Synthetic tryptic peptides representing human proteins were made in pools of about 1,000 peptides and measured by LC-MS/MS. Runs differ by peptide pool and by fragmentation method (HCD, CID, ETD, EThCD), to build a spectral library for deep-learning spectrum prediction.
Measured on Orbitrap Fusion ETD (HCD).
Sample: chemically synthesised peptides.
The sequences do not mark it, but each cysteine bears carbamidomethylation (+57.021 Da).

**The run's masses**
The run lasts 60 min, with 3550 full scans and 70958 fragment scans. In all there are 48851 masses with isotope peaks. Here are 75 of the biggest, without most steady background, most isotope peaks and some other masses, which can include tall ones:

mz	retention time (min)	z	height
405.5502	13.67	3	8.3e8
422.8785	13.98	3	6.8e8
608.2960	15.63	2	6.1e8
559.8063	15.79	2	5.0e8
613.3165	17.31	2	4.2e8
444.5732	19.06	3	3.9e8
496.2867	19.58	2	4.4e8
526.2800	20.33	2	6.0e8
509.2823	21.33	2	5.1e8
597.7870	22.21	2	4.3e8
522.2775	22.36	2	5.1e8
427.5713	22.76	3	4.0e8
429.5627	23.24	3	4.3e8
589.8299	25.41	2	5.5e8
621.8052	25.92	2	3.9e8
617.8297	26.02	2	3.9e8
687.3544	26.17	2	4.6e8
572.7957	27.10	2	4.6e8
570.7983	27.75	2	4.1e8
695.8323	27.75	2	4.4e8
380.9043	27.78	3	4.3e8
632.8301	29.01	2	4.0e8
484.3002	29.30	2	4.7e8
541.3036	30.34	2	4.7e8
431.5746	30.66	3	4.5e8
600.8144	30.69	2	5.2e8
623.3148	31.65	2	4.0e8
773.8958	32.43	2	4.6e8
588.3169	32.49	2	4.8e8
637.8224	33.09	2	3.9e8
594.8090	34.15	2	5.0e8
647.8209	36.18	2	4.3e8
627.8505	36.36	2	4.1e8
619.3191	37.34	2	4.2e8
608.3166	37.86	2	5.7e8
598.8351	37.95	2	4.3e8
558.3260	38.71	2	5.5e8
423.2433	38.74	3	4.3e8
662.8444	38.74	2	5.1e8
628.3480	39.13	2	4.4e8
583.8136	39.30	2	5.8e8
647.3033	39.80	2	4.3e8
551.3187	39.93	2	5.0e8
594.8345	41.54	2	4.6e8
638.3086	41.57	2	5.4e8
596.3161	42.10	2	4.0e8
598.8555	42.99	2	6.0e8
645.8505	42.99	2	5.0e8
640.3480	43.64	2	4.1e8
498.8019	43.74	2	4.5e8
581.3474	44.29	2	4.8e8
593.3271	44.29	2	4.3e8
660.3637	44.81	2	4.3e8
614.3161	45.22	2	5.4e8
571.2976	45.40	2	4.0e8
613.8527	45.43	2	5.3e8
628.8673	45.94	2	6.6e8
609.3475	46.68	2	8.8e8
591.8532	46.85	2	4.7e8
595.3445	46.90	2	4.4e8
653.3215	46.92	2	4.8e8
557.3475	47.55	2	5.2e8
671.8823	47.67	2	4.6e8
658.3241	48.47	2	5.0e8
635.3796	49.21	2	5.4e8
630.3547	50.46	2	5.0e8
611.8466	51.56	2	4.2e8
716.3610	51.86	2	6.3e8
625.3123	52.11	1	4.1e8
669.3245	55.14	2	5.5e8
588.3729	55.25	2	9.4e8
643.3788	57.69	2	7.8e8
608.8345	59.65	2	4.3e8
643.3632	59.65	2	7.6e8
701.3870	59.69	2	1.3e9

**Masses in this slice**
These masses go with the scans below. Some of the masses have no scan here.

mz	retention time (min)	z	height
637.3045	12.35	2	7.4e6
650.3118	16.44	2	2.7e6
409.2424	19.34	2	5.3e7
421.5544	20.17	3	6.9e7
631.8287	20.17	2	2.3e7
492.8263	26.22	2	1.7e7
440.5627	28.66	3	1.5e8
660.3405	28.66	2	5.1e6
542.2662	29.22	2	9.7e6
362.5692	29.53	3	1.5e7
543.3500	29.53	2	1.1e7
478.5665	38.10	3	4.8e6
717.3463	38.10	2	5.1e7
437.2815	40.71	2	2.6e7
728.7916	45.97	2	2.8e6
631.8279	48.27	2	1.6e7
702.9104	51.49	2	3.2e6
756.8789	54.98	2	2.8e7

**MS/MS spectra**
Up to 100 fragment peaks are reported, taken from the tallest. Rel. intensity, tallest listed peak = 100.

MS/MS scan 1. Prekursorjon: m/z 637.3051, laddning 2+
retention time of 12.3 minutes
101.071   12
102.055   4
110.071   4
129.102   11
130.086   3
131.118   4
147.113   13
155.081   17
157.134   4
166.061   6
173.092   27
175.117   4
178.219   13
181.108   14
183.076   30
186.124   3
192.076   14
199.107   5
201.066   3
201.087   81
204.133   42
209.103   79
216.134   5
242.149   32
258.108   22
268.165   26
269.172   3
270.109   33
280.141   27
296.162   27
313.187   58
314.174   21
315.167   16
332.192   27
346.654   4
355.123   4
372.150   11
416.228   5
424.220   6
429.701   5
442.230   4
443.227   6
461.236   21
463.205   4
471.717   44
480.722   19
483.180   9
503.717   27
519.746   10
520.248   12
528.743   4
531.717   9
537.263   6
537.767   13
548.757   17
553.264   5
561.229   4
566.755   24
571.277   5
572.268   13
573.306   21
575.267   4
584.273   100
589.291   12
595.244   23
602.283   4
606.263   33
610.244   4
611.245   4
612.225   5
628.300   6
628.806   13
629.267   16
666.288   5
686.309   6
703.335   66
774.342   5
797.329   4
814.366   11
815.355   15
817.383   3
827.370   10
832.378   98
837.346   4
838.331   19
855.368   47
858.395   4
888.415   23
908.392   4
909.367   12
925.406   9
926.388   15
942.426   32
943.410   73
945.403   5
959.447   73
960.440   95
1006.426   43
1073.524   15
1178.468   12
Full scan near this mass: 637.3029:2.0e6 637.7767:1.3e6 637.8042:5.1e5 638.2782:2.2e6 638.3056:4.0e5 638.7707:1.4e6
Interpretation: EAIQENQEQGK
Posterior probability: 0.99
What each peak is:
  147.113 y1
  204.133 y2
  332.192 y3
  461.236 y4
  589.291 y5
  703.335 y6
  832.378 y7
  960.440 y8
  480.722 y8++
  1073.524 y9
  537.263 y9++
  201.087 b2
  314.174 b3
  442.230 b4
  571.277 b5
  942.426 b8
  129.102 y1-H2O
  130.086 y1-NH3
  186.124 y2-H2O
  315.167 y3-NH3
  443.227 y4-H2O
  572.268 y5-NH3
  686.309 y6-NH3
  814.366 y7-H2O
  815.355 y7-NH3
  943.410 y8-NH3
  471.717 y8-H2O++
  528.743 y9-NH3++
  183.076 b2-H2O
  296.162 b3-H2O
  424.220 b4-H2O
  553.264 b5-H2O
  102.055 a1
  173.092 a2
  628.300 p-H2O++
  242.149 internal IQ
  258.108 internal QE
  313.187 internal AIQ
  372.150 internal QEN
  101.071 imm. Q

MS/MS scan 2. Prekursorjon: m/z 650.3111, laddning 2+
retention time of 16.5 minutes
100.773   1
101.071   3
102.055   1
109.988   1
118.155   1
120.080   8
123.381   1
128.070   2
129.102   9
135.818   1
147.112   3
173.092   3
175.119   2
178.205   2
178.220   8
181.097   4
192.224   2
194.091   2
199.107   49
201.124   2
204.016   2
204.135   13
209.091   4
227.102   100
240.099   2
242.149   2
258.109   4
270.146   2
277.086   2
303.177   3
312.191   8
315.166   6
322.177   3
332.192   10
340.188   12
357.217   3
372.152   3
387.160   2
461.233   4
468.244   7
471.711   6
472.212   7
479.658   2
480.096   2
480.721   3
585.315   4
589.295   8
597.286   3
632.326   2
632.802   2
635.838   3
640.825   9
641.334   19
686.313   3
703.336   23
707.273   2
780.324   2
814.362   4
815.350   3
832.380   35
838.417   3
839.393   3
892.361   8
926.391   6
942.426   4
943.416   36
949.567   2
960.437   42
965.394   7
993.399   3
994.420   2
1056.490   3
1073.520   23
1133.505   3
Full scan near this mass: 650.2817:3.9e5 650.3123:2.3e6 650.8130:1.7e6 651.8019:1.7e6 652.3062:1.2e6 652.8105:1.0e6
Relative to scan 1, this peptide measures about 26.01 Da heavier. The peaks in common include that scan's y3, y4, y5, y6, y7, y8, y8++ and y9. Shifted by that mass: that scan's b2 to 227.102, b3 to 340.188, b4 to 468.244, b5 to 597.286.
Interpretation: [Delta:H(2)C(2)]-EAIQENQEQGK
Posterior probability: 0.85
Not ruled out: anything else - 0.15
What each peak is:
  147.112 y1
  204.135 y2
  332.192 y3
  461.233 y4
  589.295 y5
  703.336 y6
  832.380 y7
  960.437 y8
  480.721 y8++
  1073.520 y9
  227.102 b2
  340.188 b3
  468.244 b4
  597.286 b5
  839.393 b7
  129.102 y1-H2O
  315.166 y3-NH3
  686.313 y6-NH3
  814.362 y7-H2O
  815.350 y7-NH3
  942.426 y8-H2O
  943.416 y8-NH3
  472.212 y8-NH3++
  1056.490 y9-NH3
  209.091 b2-H2O
  322.177 b3-H2O
  128.070 a1
  199.107 a2
  312.191 a3
  240.099 internal QE-H2O
  242.149 internal IQ
  258.109 internal QE
  372.152 internal QEN
  101.071 imm. Q
  102.055 imm. E

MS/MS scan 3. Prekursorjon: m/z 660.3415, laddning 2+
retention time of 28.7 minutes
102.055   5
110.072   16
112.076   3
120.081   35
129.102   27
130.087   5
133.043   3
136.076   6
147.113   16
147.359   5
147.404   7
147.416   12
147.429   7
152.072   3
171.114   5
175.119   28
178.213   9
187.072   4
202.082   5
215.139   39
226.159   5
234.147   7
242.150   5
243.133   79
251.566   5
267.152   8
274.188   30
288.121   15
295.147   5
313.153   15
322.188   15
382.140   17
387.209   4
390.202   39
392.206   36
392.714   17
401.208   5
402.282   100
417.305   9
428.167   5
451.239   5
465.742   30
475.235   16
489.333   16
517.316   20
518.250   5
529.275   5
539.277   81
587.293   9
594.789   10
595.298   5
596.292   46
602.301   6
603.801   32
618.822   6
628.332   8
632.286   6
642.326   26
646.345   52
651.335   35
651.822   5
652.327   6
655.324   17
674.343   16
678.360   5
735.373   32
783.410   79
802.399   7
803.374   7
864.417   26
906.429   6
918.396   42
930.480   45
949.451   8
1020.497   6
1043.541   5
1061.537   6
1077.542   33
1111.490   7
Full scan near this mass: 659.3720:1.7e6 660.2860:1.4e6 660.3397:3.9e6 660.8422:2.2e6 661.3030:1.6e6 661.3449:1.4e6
Interpretation: LEFFHEDVRK
Posterior probability: 0.99
What each peak is:
  147.113 y1
  402.282 y3
  517.316 y4
  646.345 y5
  783.410 y6
  392.206 y6++
  930.480 y7
  465.742 y7++
  1077.542 y8
  539.277 y8++
  603.801 y9++
  243.133 b2
  390.202 b3
  803.374 b6
  918.396 b7
  587.293 b9++
  129.102 y1-H2O
  130.087 y1-NH3
  628.332 y5-H2O
  594.789 y9-H2O++
  215.139 a2
  651.335 p-H2O++
  651.822 p-NH3++
  267.152 internal FF-CO
  295.147 internal FF
  382.140 internal HED
  102.055 imm. E
  110.072 imm. H
  120.081 imm. F
  392.714 y6++ isotope
  595.298 y9-H2O++ isotope
  652.327 p-NH3++ isotope

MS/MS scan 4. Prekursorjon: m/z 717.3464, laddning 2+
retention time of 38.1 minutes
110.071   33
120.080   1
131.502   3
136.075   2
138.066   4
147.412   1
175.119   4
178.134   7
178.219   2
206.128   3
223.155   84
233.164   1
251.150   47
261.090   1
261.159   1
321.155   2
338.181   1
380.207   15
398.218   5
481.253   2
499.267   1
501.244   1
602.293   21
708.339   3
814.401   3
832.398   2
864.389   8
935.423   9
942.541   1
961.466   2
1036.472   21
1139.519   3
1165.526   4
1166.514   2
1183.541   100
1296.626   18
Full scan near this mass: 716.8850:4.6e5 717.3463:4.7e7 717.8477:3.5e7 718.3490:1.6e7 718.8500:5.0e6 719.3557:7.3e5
Interpretation: HIFTAFDTYYR
Posterior probability: 0.99
What each peak is:
  175.119 y1
  338.181 y2
  501.244 y3
  602.293 y4
  864.389 y6
  935.423 y7
  1036.472 y8
  1183.541 y9
  1296.626 y10
  251.150 b2
  398.218 b3
  499.267 b4
  832.398 b7
  321.155 y2-NH3
  1165.526 y9-H2O
  1166.514 y9-NH3
  380.207 b3-H2O
  481.253 b4-H2O
  223.155 a2
  708.339 p-H2O++
  233.164 internal IF-CO
  261.159 internal IF
  110.071 imm. H
  120.080 imm. F
  136.075 imm. Y

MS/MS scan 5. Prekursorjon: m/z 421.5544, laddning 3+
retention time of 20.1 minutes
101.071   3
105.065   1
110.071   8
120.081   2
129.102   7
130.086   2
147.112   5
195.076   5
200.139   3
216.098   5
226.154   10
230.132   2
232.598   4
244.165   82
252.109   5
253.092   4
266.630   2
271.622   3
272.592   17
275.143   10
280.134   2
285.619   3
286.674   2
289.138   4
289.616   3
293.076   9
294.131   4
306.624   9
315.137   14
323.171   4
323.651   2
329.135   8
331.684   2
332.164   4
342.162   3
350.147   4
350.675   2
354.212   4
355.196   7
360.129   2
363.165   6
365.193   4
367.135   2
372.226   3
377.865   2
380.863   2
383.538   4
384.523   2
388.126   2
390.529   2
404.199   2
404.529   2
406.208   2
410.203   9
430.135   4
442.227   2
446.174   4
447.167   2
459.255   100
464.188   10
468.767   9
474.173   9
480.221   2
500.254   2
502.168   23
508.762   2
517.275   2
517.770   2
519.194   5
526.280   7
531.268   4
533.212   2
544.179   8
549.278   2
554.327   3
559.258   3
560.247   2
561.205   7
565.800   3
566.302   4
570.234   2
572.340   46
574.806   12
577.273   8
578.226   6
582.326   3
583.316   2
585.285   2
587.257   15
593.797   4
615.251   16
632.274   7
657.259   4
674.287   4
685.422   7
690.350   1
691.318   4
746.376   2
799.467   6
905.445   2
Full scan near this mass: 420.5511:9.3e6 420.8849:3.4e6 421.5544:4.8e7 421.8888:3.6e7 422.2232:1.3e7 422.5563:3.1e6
Interpretation: NPDHNLLSQPK
Posterior probability: 0.99
What each peak is:
  147.112 y1
  244.165 y2
  372.226 y3
  459.255 y4
  230.132 y4++
  572.340 y5
  286.674 y5++
  685.422 y6
  799.467 y7
  468.767 y8++
  526.280 y9++
  574.806 y10++
  383.538 y10+++
  464.188 b4
  232.598 b4++
  578.226 b5
  289.616 b5++
  691.318 b6
  129.102 y1-H2O
  130.086 y1-NH3
  226.154 y2-H2O
  354.212 y3-H2O
  355.196 y3-NH3
  442.227 y4-NH3
  554.327 y5-H2O
  517.275 y9-H2O++
  517.770 y9-NH3++
  565.800 y10-H2O++
  195.076 b2-NH3
  446.174 b4-H2O
  561.205 b5-NH3
  674.287 b6-NH3
  216.098 internal SQ
  252.109 internal HN
  253.092 internal DH
  350.147 internal PDH
  365.193 internal HNL
  367.135 internal DHN
  480.221 internal DHNL
  577.273 internal PDHNL
  690.350 internal PDHNLL
  101.071 imm. Q
  110.071 imm. H
  566.302 y10-H2O++ isotope

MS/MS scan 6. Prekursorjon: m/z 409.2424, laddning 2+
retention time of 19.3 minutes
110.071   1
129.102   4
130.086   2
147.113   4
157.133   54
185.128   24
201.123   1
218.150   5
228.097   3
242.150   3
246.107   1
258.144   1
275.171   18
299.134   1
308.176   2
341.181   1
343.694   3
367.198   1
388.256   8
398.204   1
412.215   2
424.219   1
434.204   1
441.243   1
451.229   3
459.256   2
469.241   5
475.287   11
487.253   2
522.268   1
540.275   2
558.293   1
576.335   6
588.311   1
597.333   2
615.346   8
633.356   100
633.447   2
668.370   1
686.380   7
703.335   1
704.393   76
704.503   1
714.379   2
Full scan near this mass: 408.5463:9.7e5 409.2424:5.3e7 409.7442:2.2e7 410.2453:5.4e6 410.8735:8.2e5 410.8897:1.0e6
Interpretation: LAGTSLGAK
Posterior probability: 0.99
What each peak is:
  147.113 y1
  218.150 y2
  275.171 y3
  388.256 y4
  475.287 y5
  576.335 y6
  633.356 y7
  704.393 y8
  185.128 b2
  242.150 b3
  129.102 y1-H2O
  130.086 y1-NH3
  201.123 y2-NH3
  258.144 y3-NH3
  615.346 y7-H2O
  308.176 y7-H2O++
  686.380 y8-H2O
  343.694 y8-H2O++
  412.215 b5-H2O
  157.133 a2
  228.097 internal GTS-H2O
  246.107 internal GTS

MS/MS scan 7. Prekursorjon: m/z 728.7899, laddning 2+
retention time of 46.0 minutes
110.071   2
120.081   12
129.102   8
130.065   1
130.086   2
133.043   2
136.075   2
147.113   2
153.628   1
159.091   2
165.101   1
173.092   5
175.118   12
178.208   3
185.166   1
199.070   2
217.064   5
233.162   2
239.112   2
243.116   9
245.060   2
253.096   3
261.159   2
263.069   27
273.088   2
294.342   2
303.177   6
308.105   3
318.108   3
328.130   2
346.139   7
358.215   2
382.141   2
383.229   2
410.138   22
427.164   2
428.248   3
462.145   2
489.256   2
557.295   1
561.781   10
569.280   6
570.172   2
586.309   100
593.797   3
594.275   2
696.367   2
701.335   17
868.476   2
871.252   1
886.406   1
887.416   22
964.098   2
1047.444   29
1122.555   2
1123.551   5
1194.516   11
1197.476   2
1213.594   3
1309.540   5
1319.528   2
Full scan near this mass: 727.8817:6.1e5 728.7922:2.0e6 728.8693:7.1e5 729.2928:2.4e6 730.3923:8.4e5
Interpretation: M[Oxidation]DFCWDPWQR
Posterior probability: 0.99
What each peak is:
  175.118 y1
  303.177 y2
  489.256 y3
  586.309 y4
  701.335 y5
  887.416 y6
  1047.444 y7
  1194.516 y8
  1309.540 y9
  263.069 b2
  410.138 b3
  570.172 b4
  569.280 y4-NH3
  199.070 b2-CH4SO
  245.060 b2-H2O
  346.139 b3-CH4SO
  382.141 a3
  308.105 internal FC
  462.145 internal CWD
  120.081 imm. F
  133.043 imm. C(cam)
  159.091 imm. W

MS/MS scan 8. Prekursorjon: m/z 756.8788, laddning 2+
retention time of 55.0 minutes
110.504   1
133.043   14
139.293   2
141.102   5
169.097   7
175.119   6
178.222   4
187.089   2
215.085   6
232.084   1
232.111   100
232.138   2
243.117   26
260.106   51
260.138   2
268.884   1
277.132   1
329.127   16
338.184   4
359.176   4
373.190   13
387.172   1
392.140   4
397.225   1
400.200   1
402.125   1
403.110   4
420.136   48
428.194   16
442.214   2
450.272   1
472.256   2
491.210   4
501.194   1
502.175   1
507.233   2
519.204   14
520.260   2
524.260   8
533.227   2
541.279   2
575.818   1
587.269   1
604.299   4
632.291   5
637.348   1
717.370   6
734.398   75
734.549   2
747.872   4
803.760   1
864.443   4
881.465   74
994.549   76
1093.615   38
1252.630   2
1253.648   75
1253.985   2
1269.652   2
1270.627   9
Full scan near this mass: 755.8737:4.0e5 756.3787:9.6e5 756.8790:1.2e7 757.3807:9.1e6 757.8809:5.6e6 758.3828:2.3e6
Interpretation: CVCVLFPIWYR
Posterior probability: 0.99
What each peak is:
  175.119 y1
  338.184 y2
  524.260 y3
  637.348 y4
  734.398 y5
  881.465 y6
  994.549 y7
  1093.615 y8
  1253.648 y9
  260.106 b2
  420.136 b3
  519.204 b4
  632.291 b5
  507.233 y3-NH3
  717.370 y5-NH3
  864.443 y6-NH3
  402.125 b3-H2O
  501.194 b4-H2O
  133.043 a1
  232.111 a2
  392.140 a3
  491.210 a4
  604.299 a5
  747.872 p-H2O++
  359.176 internal VCV
  373.190 internal CVL
  397.225 internal PIW
  472.256 internal VCVL
  520.260 internal CVLF

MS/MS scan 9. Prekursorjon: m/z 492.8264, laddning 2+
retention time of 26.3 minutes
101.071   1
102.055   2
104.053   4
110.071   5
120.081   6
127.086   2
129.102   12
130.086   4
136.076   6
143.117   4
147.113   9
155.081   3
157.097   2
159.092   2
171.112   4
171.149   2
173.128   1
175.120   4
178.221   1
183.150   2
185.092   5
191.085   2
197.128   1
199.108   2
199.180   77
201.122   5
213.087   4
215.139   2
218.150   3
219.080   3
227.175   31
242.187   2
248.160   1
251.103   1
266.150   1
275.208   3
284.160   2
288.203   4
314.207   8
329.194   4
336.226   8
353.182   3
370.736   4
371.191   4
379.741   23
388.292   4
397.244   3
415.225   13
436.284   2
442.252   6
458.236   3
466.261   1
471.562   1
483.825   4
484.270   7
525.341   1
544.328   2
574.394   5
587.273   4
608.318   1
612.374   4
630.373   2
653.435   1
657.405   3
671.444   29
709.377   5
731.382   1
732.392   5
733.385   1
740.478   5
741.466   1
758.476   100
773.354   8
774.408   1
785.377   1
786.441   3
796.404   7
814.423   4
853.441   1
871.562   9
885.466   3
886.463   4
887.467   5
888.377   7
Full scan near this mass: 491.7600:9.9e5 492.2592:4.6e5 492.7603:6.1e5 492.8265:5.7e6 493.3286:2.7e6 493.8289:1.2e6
Interpretation: LISPSVLKK
Posterior probability: 0.99
What each peak is:
  147.113 y1
  275.208 y2
  388.292 y3
  574.394 y5
  671.444 y6
  336.226 y6++
  758.476 y7
  379.741 y7++
  871.562 y8
  436.284 y8++
  227.175 b2
  314.207 b3
  129.102 y1-H2O
  130.086 y1-NH3
  653.435 y6-H2O
  370.736 y7-H2O++
  199.180 a2
  483.825 p-H2O++
  157.097 internal SP-CO
  173.128 internal IS-CO
  185.092 internal SP
  201.122 internal IS
  242.187 internal LK
  266.150 internal PSV-H2O
  284.160 internal PSV
  371.191 internal SPSV
  397.244 internal PSVL
  525.341 internal PSVLK

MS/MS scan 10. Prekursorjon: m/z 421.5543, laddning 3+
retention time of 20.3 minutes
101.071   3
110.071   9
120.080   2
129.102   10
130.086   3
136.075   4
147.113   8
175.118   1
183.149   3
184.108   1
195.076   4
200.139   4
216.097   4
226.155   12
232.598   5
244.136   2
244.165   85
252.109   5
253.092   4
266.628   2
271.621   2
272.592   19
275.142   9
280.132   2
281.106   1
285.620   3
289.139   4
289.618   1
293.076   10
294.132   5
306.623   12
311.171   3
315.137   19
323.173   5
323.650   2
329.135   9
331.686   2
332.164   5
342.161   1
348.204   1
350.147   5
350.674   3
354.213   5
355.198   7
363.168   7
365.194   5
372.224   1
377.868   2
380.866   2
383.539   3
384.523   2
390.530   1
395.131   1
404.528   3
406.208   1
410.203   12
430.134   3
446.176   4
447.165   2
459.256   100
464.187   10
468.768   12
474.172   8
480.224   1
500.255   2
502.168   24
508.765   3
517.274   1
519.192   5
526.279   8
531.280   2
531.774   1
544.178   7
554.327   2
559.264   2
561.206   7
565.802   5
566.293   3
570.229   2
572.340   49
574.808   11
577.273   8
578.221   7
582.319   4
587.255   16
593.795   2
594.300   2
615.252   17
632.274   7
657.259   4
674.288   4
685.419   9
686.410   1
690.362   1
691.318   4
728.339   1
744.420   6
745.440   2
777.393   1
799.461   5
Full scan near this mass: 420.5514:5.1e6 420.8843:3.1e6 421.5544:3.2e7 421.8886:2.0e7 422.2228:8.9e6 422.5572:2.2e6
The same precursor as scan 5 and at about the same time. Shared peaks include that scan's y4, y5, y6, y7, y8++, y9++, y10++ and y10+++.
Interpretation: NPDHNLLSQPK
Posterior probability: 0.99
What each peak is:
  147.113 y1
  244.165 y2
  372.224 y3
  459.256 y4
  572.340 y5
  685.419 y6
  799.461 y7
  468.768 y8++
  526.279 y9++
  574.808 y10++
  383.539 y10+++
  464.187 b4
  232.598 b4++
  289.618 b5++
  691.318 b6
  129.102 y1-H2O
  130.086 y1-NH3
  226.155 y2-H2O
  354.213 y3-H2O
  355.198 y3-NH3
  554.327 y5-H2O
  517.274 y9-H2O++
  565.802 y10-H2O++
  566.293 y10-NH3++
  195.076 b2-NH3
  446.176 b4-H2O
  447.165 b4-NH3
  561.206 b5-NH3
  281.106 b5-NH3++
  674.288 b6-NH3
  184.108 a2
  216.097 internal SQ
  252.109 internal HN
  253.092 internal DH
  350.147 internal PDH
  365.194 internal HNL
  480.224 internal DHNL
  577.273 internal PDHNL
  690.362 internal PDHNLL
  101.071 imm. Q
  110.071 imm. H

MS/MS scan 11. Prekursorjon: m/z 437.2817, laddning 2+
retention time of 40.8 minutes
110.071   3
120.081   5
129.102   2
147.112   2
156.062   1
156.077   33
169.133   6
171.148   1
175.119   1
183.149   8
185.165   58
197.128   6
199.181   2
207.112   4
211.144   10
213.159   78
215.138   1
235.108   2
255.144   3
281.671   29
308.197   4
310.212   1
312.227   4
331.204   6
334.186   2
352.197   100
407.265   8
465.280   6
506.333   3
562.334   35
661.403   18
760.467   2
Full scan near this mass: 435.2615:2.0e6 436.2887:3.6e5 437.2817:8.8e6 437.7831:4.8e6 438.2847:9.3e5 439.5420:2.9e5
Interpretation: IVVPIPVH
Posterior probability: 0.99
What each peak is:
  156.077 y1
  255.144 y2
  352.197 y3
  465.280 y4
  562.334 y5
  281.671 y5++
  661.403 y6
  331.204 y6++
  760.467 y7
  213.159 b2
  312.227 b3
  334.186 y3-H2O
  185.165 a2
  169.133 internal VP-CO
  183.149 internal PI-CO
  197.128 internal VP
  211.144 internal PI
  308.197 internal PIP
  310.212 internal VPI
  407.265 internal VPIP
  110.071 imm. H

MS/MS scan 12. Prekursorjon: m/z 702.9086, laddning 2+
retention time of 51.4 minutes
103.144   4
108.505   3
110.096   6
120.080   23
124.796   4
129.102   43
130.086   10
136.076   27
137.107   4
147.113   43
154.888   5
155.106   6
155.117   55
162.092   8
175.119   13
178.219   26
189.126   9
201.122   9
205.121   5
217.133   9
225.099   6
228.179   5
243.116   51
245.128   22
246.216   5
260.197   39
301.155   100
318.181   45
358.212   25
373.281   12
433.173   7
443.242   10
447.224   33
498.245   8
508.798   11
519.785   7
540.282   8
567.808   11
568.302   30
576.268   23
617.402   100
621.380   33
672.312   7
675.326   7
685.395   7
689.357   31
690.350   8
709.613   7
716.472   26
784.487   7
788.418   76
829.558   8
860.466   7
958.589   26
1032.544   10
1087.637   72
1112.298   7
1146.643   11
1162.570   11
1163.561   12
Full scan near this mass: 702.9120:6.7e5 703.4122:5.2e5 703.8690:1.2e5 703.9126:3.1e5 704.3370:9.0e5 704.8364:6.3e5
Interpretation: [Delta:H(2)C(2)]-YKEELVPFLLK
Posterior probability: 0.85
Not ruled out: anything else - 0.15
What each peak is:
  147.113 y1
  260.197 y2
  373.281 y3
  617.402 y5
  716.472 y6
  829.558 y7
  958.589 y8
  1087.637 y9
  318.181 b2
  447.224 b3
  576.268 b4
  689.357 b5
  788.418 b6
  443.242 b7++
  1032.544 b8
  129.102 y1-H2O
  130.086 y1-NH3
  301.155 b2-NH3
  162.092 a1
  217.133 internal PF-CO
  245.128 internal PF
  358.212 internal PFL
  120.080 imm. F
  136.076 imm. Y
  690.350 b5 isotope

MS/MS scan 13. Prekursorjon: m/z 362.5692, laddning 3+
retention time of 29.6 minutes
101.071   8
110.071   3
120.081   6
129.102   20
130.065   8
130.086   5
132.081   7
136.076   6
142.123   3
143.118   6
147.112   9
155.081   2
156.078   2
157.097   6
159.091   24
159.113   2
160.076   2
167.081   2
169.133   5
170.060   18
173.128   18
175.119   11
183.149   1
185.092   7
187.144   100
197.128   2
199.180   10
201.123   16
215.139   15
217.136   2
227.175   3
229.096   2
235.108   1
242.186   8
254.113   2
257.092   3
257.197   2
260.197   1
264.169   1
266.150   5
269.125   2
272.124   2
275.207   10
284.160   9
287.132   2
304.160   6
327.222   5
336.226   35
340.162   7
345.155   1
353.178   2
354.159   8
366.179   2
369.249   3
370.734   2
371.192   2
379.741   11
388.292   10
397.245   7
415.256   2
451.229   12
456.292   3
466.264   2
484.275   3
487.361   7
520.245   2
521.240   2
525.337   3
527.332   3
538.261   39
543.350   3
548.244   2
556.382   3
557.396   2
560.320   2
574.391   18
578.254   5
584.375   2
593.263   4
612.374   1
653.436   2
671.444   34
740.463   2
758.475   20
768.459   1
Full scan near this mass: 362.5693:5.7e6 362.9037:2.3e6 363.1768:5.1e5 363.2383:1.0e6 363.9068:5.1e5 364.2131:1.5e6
Relative to scan 9, the neutral mass is about 101.05 Da heavier. Recurring here: scan 9's y1, y2, y3, y5, y6, y6++, y7 and y7++. Moved by the same mass: that scan's b3 to 415.256 (b4 here).
Interpretation: TLISPSVLKK
Posterior probability: 0.99
What each peak is:
  147.112 y1
  275.207 y2
  388.292 y3
  487.361 y4
  574.391 y5
  671.444 y6
  336.226 y6++
  758.475 y7
  379.741 y7++
  215.139 b2
  415.256 b4
  129.102 y1-H2O
  130.086 y1-NH3
  257.197 y2-H2O
  556.382 y5-H2O
  653.436 y6-H2O
  327.222 y6-H2O++
  740.463 y7-H2O
  370.734 y7-H2O++
  197.128 b2-H2O
  397.245 b4-H2O
  187.144 a2
  543.350 p++
  157.097 internal SP-CO
  167.081 internal SP-H2O
  173.128 internal IS-CO
  185.092 internal SP
  199.180 internal LI-CO
  201.123 internal IS
  227.175 internal LI
  242.186 internal LK
  254.113 internal SPS-H2O
  266.150 internal PSV-H2O
  272.124 internal SPS
  284.160 internal PSV
  371.192 internal SPSV
  525.337 internal PSVLK

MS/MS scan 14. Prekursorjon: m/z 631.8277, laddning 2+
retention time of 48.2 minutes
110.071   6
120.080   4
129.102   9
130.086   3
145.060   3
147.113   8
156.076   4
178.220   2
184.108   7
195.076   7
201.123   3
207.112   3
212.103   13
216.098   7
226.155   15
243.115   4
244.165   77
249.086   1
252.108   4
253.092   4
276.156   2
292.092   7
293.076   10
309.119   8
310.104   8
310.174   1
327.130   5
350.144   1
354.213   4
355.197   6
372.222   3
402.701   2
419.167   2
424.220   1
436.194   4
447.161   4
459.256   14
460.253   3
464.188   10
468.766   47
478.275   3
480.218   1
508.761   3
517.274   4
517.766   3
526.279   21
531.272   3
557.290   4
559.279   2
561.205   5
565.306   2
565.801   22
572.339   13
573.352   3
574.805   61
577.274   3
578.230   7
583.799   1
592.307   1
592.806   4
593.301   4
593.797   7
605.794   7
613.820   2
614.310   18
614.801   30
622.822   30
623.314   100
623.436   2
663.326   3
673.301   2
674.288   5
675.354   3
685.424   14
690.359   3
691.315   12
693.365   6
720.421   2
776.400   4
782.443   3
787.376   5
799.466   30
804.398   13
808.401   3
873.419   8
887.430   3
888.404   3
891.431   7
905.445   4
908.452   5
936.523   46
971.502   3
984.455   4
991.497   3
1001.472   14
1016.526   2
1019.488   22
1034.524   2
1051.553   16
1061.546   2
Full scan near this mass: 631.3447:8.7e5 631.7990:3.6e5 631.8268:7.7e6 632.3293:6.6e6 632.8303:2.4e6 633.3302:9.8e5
The same neutral mass as scan 10, at another charge, but 28 min later. The peaks in common include that scan's y3, y4, y5, y6, y7, y8++, y9++ and y10++.
Interpretation: NPDHNLLSQPK
Posterior probability: 0.99
What each peak is:
  147.113 y1
  244.165 y2
  372.222 y3
  459.256 y4
  572.339 y5
  685.424 y6
  799.466 y7
  936.523 y8
  468.766 y8++
  1051.553 y9
  526.279 y9++
  574.805 y10++
  212.103 b2
  327.130 b3
  464.188 b4
  578.230 b5
  691.315 b6
  804.398 b7
  402.701 b7++
  891.431 b8
  1019.488 b9
  129.102 y1-H2O
  130.086 y1-NH3
  226.155 y2-H2O
  354.213 y3-H2O
  355.197 y3-NH3
  782.443 y7-NH3
  460.253 y8-NH3++
  1034.524 y9-NH3
  517.274 y9-H2O++
  517.766 y9-NH3++
  565.801 y10-H2O++
  195.076 b2-NH3
  309.119 b3-H2O
  310.104 b3-NH3
  447.161 b4-NH3
  561.205 b5-NH3
  673.301 b6-H2O
  674.288 b6-NH3
  787.376 b7-NH3
  873.419 b8-H2O
  1001.472 b9-H2O
  184.108 a2
  436.194 a4
  663.326 a6
  776.400 a7
  991.497 a9
  622.822 p-H2O++
  623.314 p-NH3++
  201.123 internal LS
  216.098 internal SQ
  252.108 internal HN
  253.092 internal DH
  350.144 internal PDH
  478.275 internal HNLL
  480.218 internal DHNL
  577.274 internal PDHNL
  690.359 internal PDHNLL
  110.071 imm. H
  573.352 y5 isotope

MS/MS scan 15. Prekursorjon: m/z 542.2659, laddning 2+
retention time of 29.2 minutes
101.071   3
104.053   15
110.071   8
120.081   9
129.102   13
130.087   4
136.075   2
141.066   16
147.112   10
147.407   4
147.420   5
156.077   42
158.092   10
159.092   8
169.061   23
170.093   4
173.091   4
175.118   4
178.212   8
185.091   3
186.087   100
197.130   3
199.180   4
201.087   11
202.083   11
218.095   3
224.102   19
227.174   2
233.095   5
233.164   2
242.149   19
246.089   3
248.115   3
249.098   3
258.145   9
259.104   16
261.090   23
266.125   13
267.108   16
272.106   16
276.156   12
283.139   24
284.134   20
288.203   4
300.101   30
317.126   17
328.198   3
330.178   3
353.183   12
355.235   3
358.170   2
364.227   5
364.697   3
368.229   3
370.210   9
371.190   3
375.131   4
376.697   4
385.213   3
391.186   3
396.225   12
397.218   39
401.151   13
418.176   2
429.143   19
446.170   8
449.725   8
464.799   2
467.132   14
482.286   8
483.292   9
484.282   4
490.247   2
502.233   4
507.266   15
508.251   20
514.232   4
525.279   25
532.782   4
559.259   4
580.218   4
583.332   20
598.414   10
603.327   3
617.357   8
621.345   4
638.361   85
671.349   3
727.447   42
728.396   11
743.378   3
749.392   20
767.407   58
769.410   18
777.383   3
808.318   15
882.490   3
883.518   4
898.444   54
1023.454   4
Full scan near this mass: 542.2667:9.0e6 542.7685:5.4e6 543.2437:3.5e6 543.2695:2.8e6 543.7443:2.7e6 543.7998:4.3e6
Interpretation: ANMELQLQH
Posterior probability: 0.99
What each peak is:
  156.077 y1
  284.134 y2
  397.218 y3
  525.279 y4
  638.361 y5
  767.407 y6
  898.444 y7
  449.725 y7++
  186.087 b2
  317.126 b3
  446.170 b4
  559.259 b5
  266.125 y2-H2O
  267.108 y2-NH3
  507.266 y4-H2O
  508.251 y4-NH3
  749.392 y6-H2O
  169.061 b2-NH3
  300.101 b3-NH3
  429.143 b4-NH3
  158.092 a2
  418.176 a4
  218.095 internal NM-CO
  233.095 internal ME-CO
  242.149 internal LQ
  246.089 internal NM
  261.090 internal ME
  353.183 internal ELQ-H2O
  355.235 internal LQL
  370.210 internal QLQ
  371.190 internal ELQ
  375.131 internal NME
  483.292 internal LQLQ
  484.282 internal ELQL
  502.233 internal MELQ
  101.071 imm. Q
  104.053 imm. M
  110.071 imm. H

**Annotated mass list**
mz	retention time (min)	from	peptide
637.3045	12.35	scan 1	EAIQENQEQGK
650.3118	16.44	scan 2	[Delta:H(2)C(2)]-EAIQENQEQGK
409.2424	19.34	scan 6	LAGTSLGAK
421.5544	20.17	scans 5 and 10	NPDHNLLSQPK
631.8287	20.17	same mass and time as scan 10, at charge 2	NPDHNLLSQPK
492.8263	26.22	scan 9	LISPSVLKK
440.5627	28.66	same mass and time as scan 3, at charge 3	LEFFHEDVRK
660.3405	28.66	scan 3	LEFFHEDVRK
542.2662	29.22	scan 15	ANMELQLQH
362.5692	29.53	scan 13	TLISPSVLKK
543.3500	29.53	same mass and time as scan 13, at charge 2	TLISPSVLKK
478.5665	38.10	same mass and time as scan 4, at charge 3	HIFTAFDTYYR
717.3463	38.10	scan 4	HIFTAFDTYYR
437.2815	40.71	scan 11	IVVPIPVH
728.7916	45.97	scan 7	M[Oxidation]DFCWDPWQR
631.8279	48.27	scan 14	NPDHNLLSQPK
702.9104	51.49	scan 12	[Delta:H(2)C(2)]-YKEELVPFLLK
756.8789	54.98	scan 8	CVCVLFPIWYR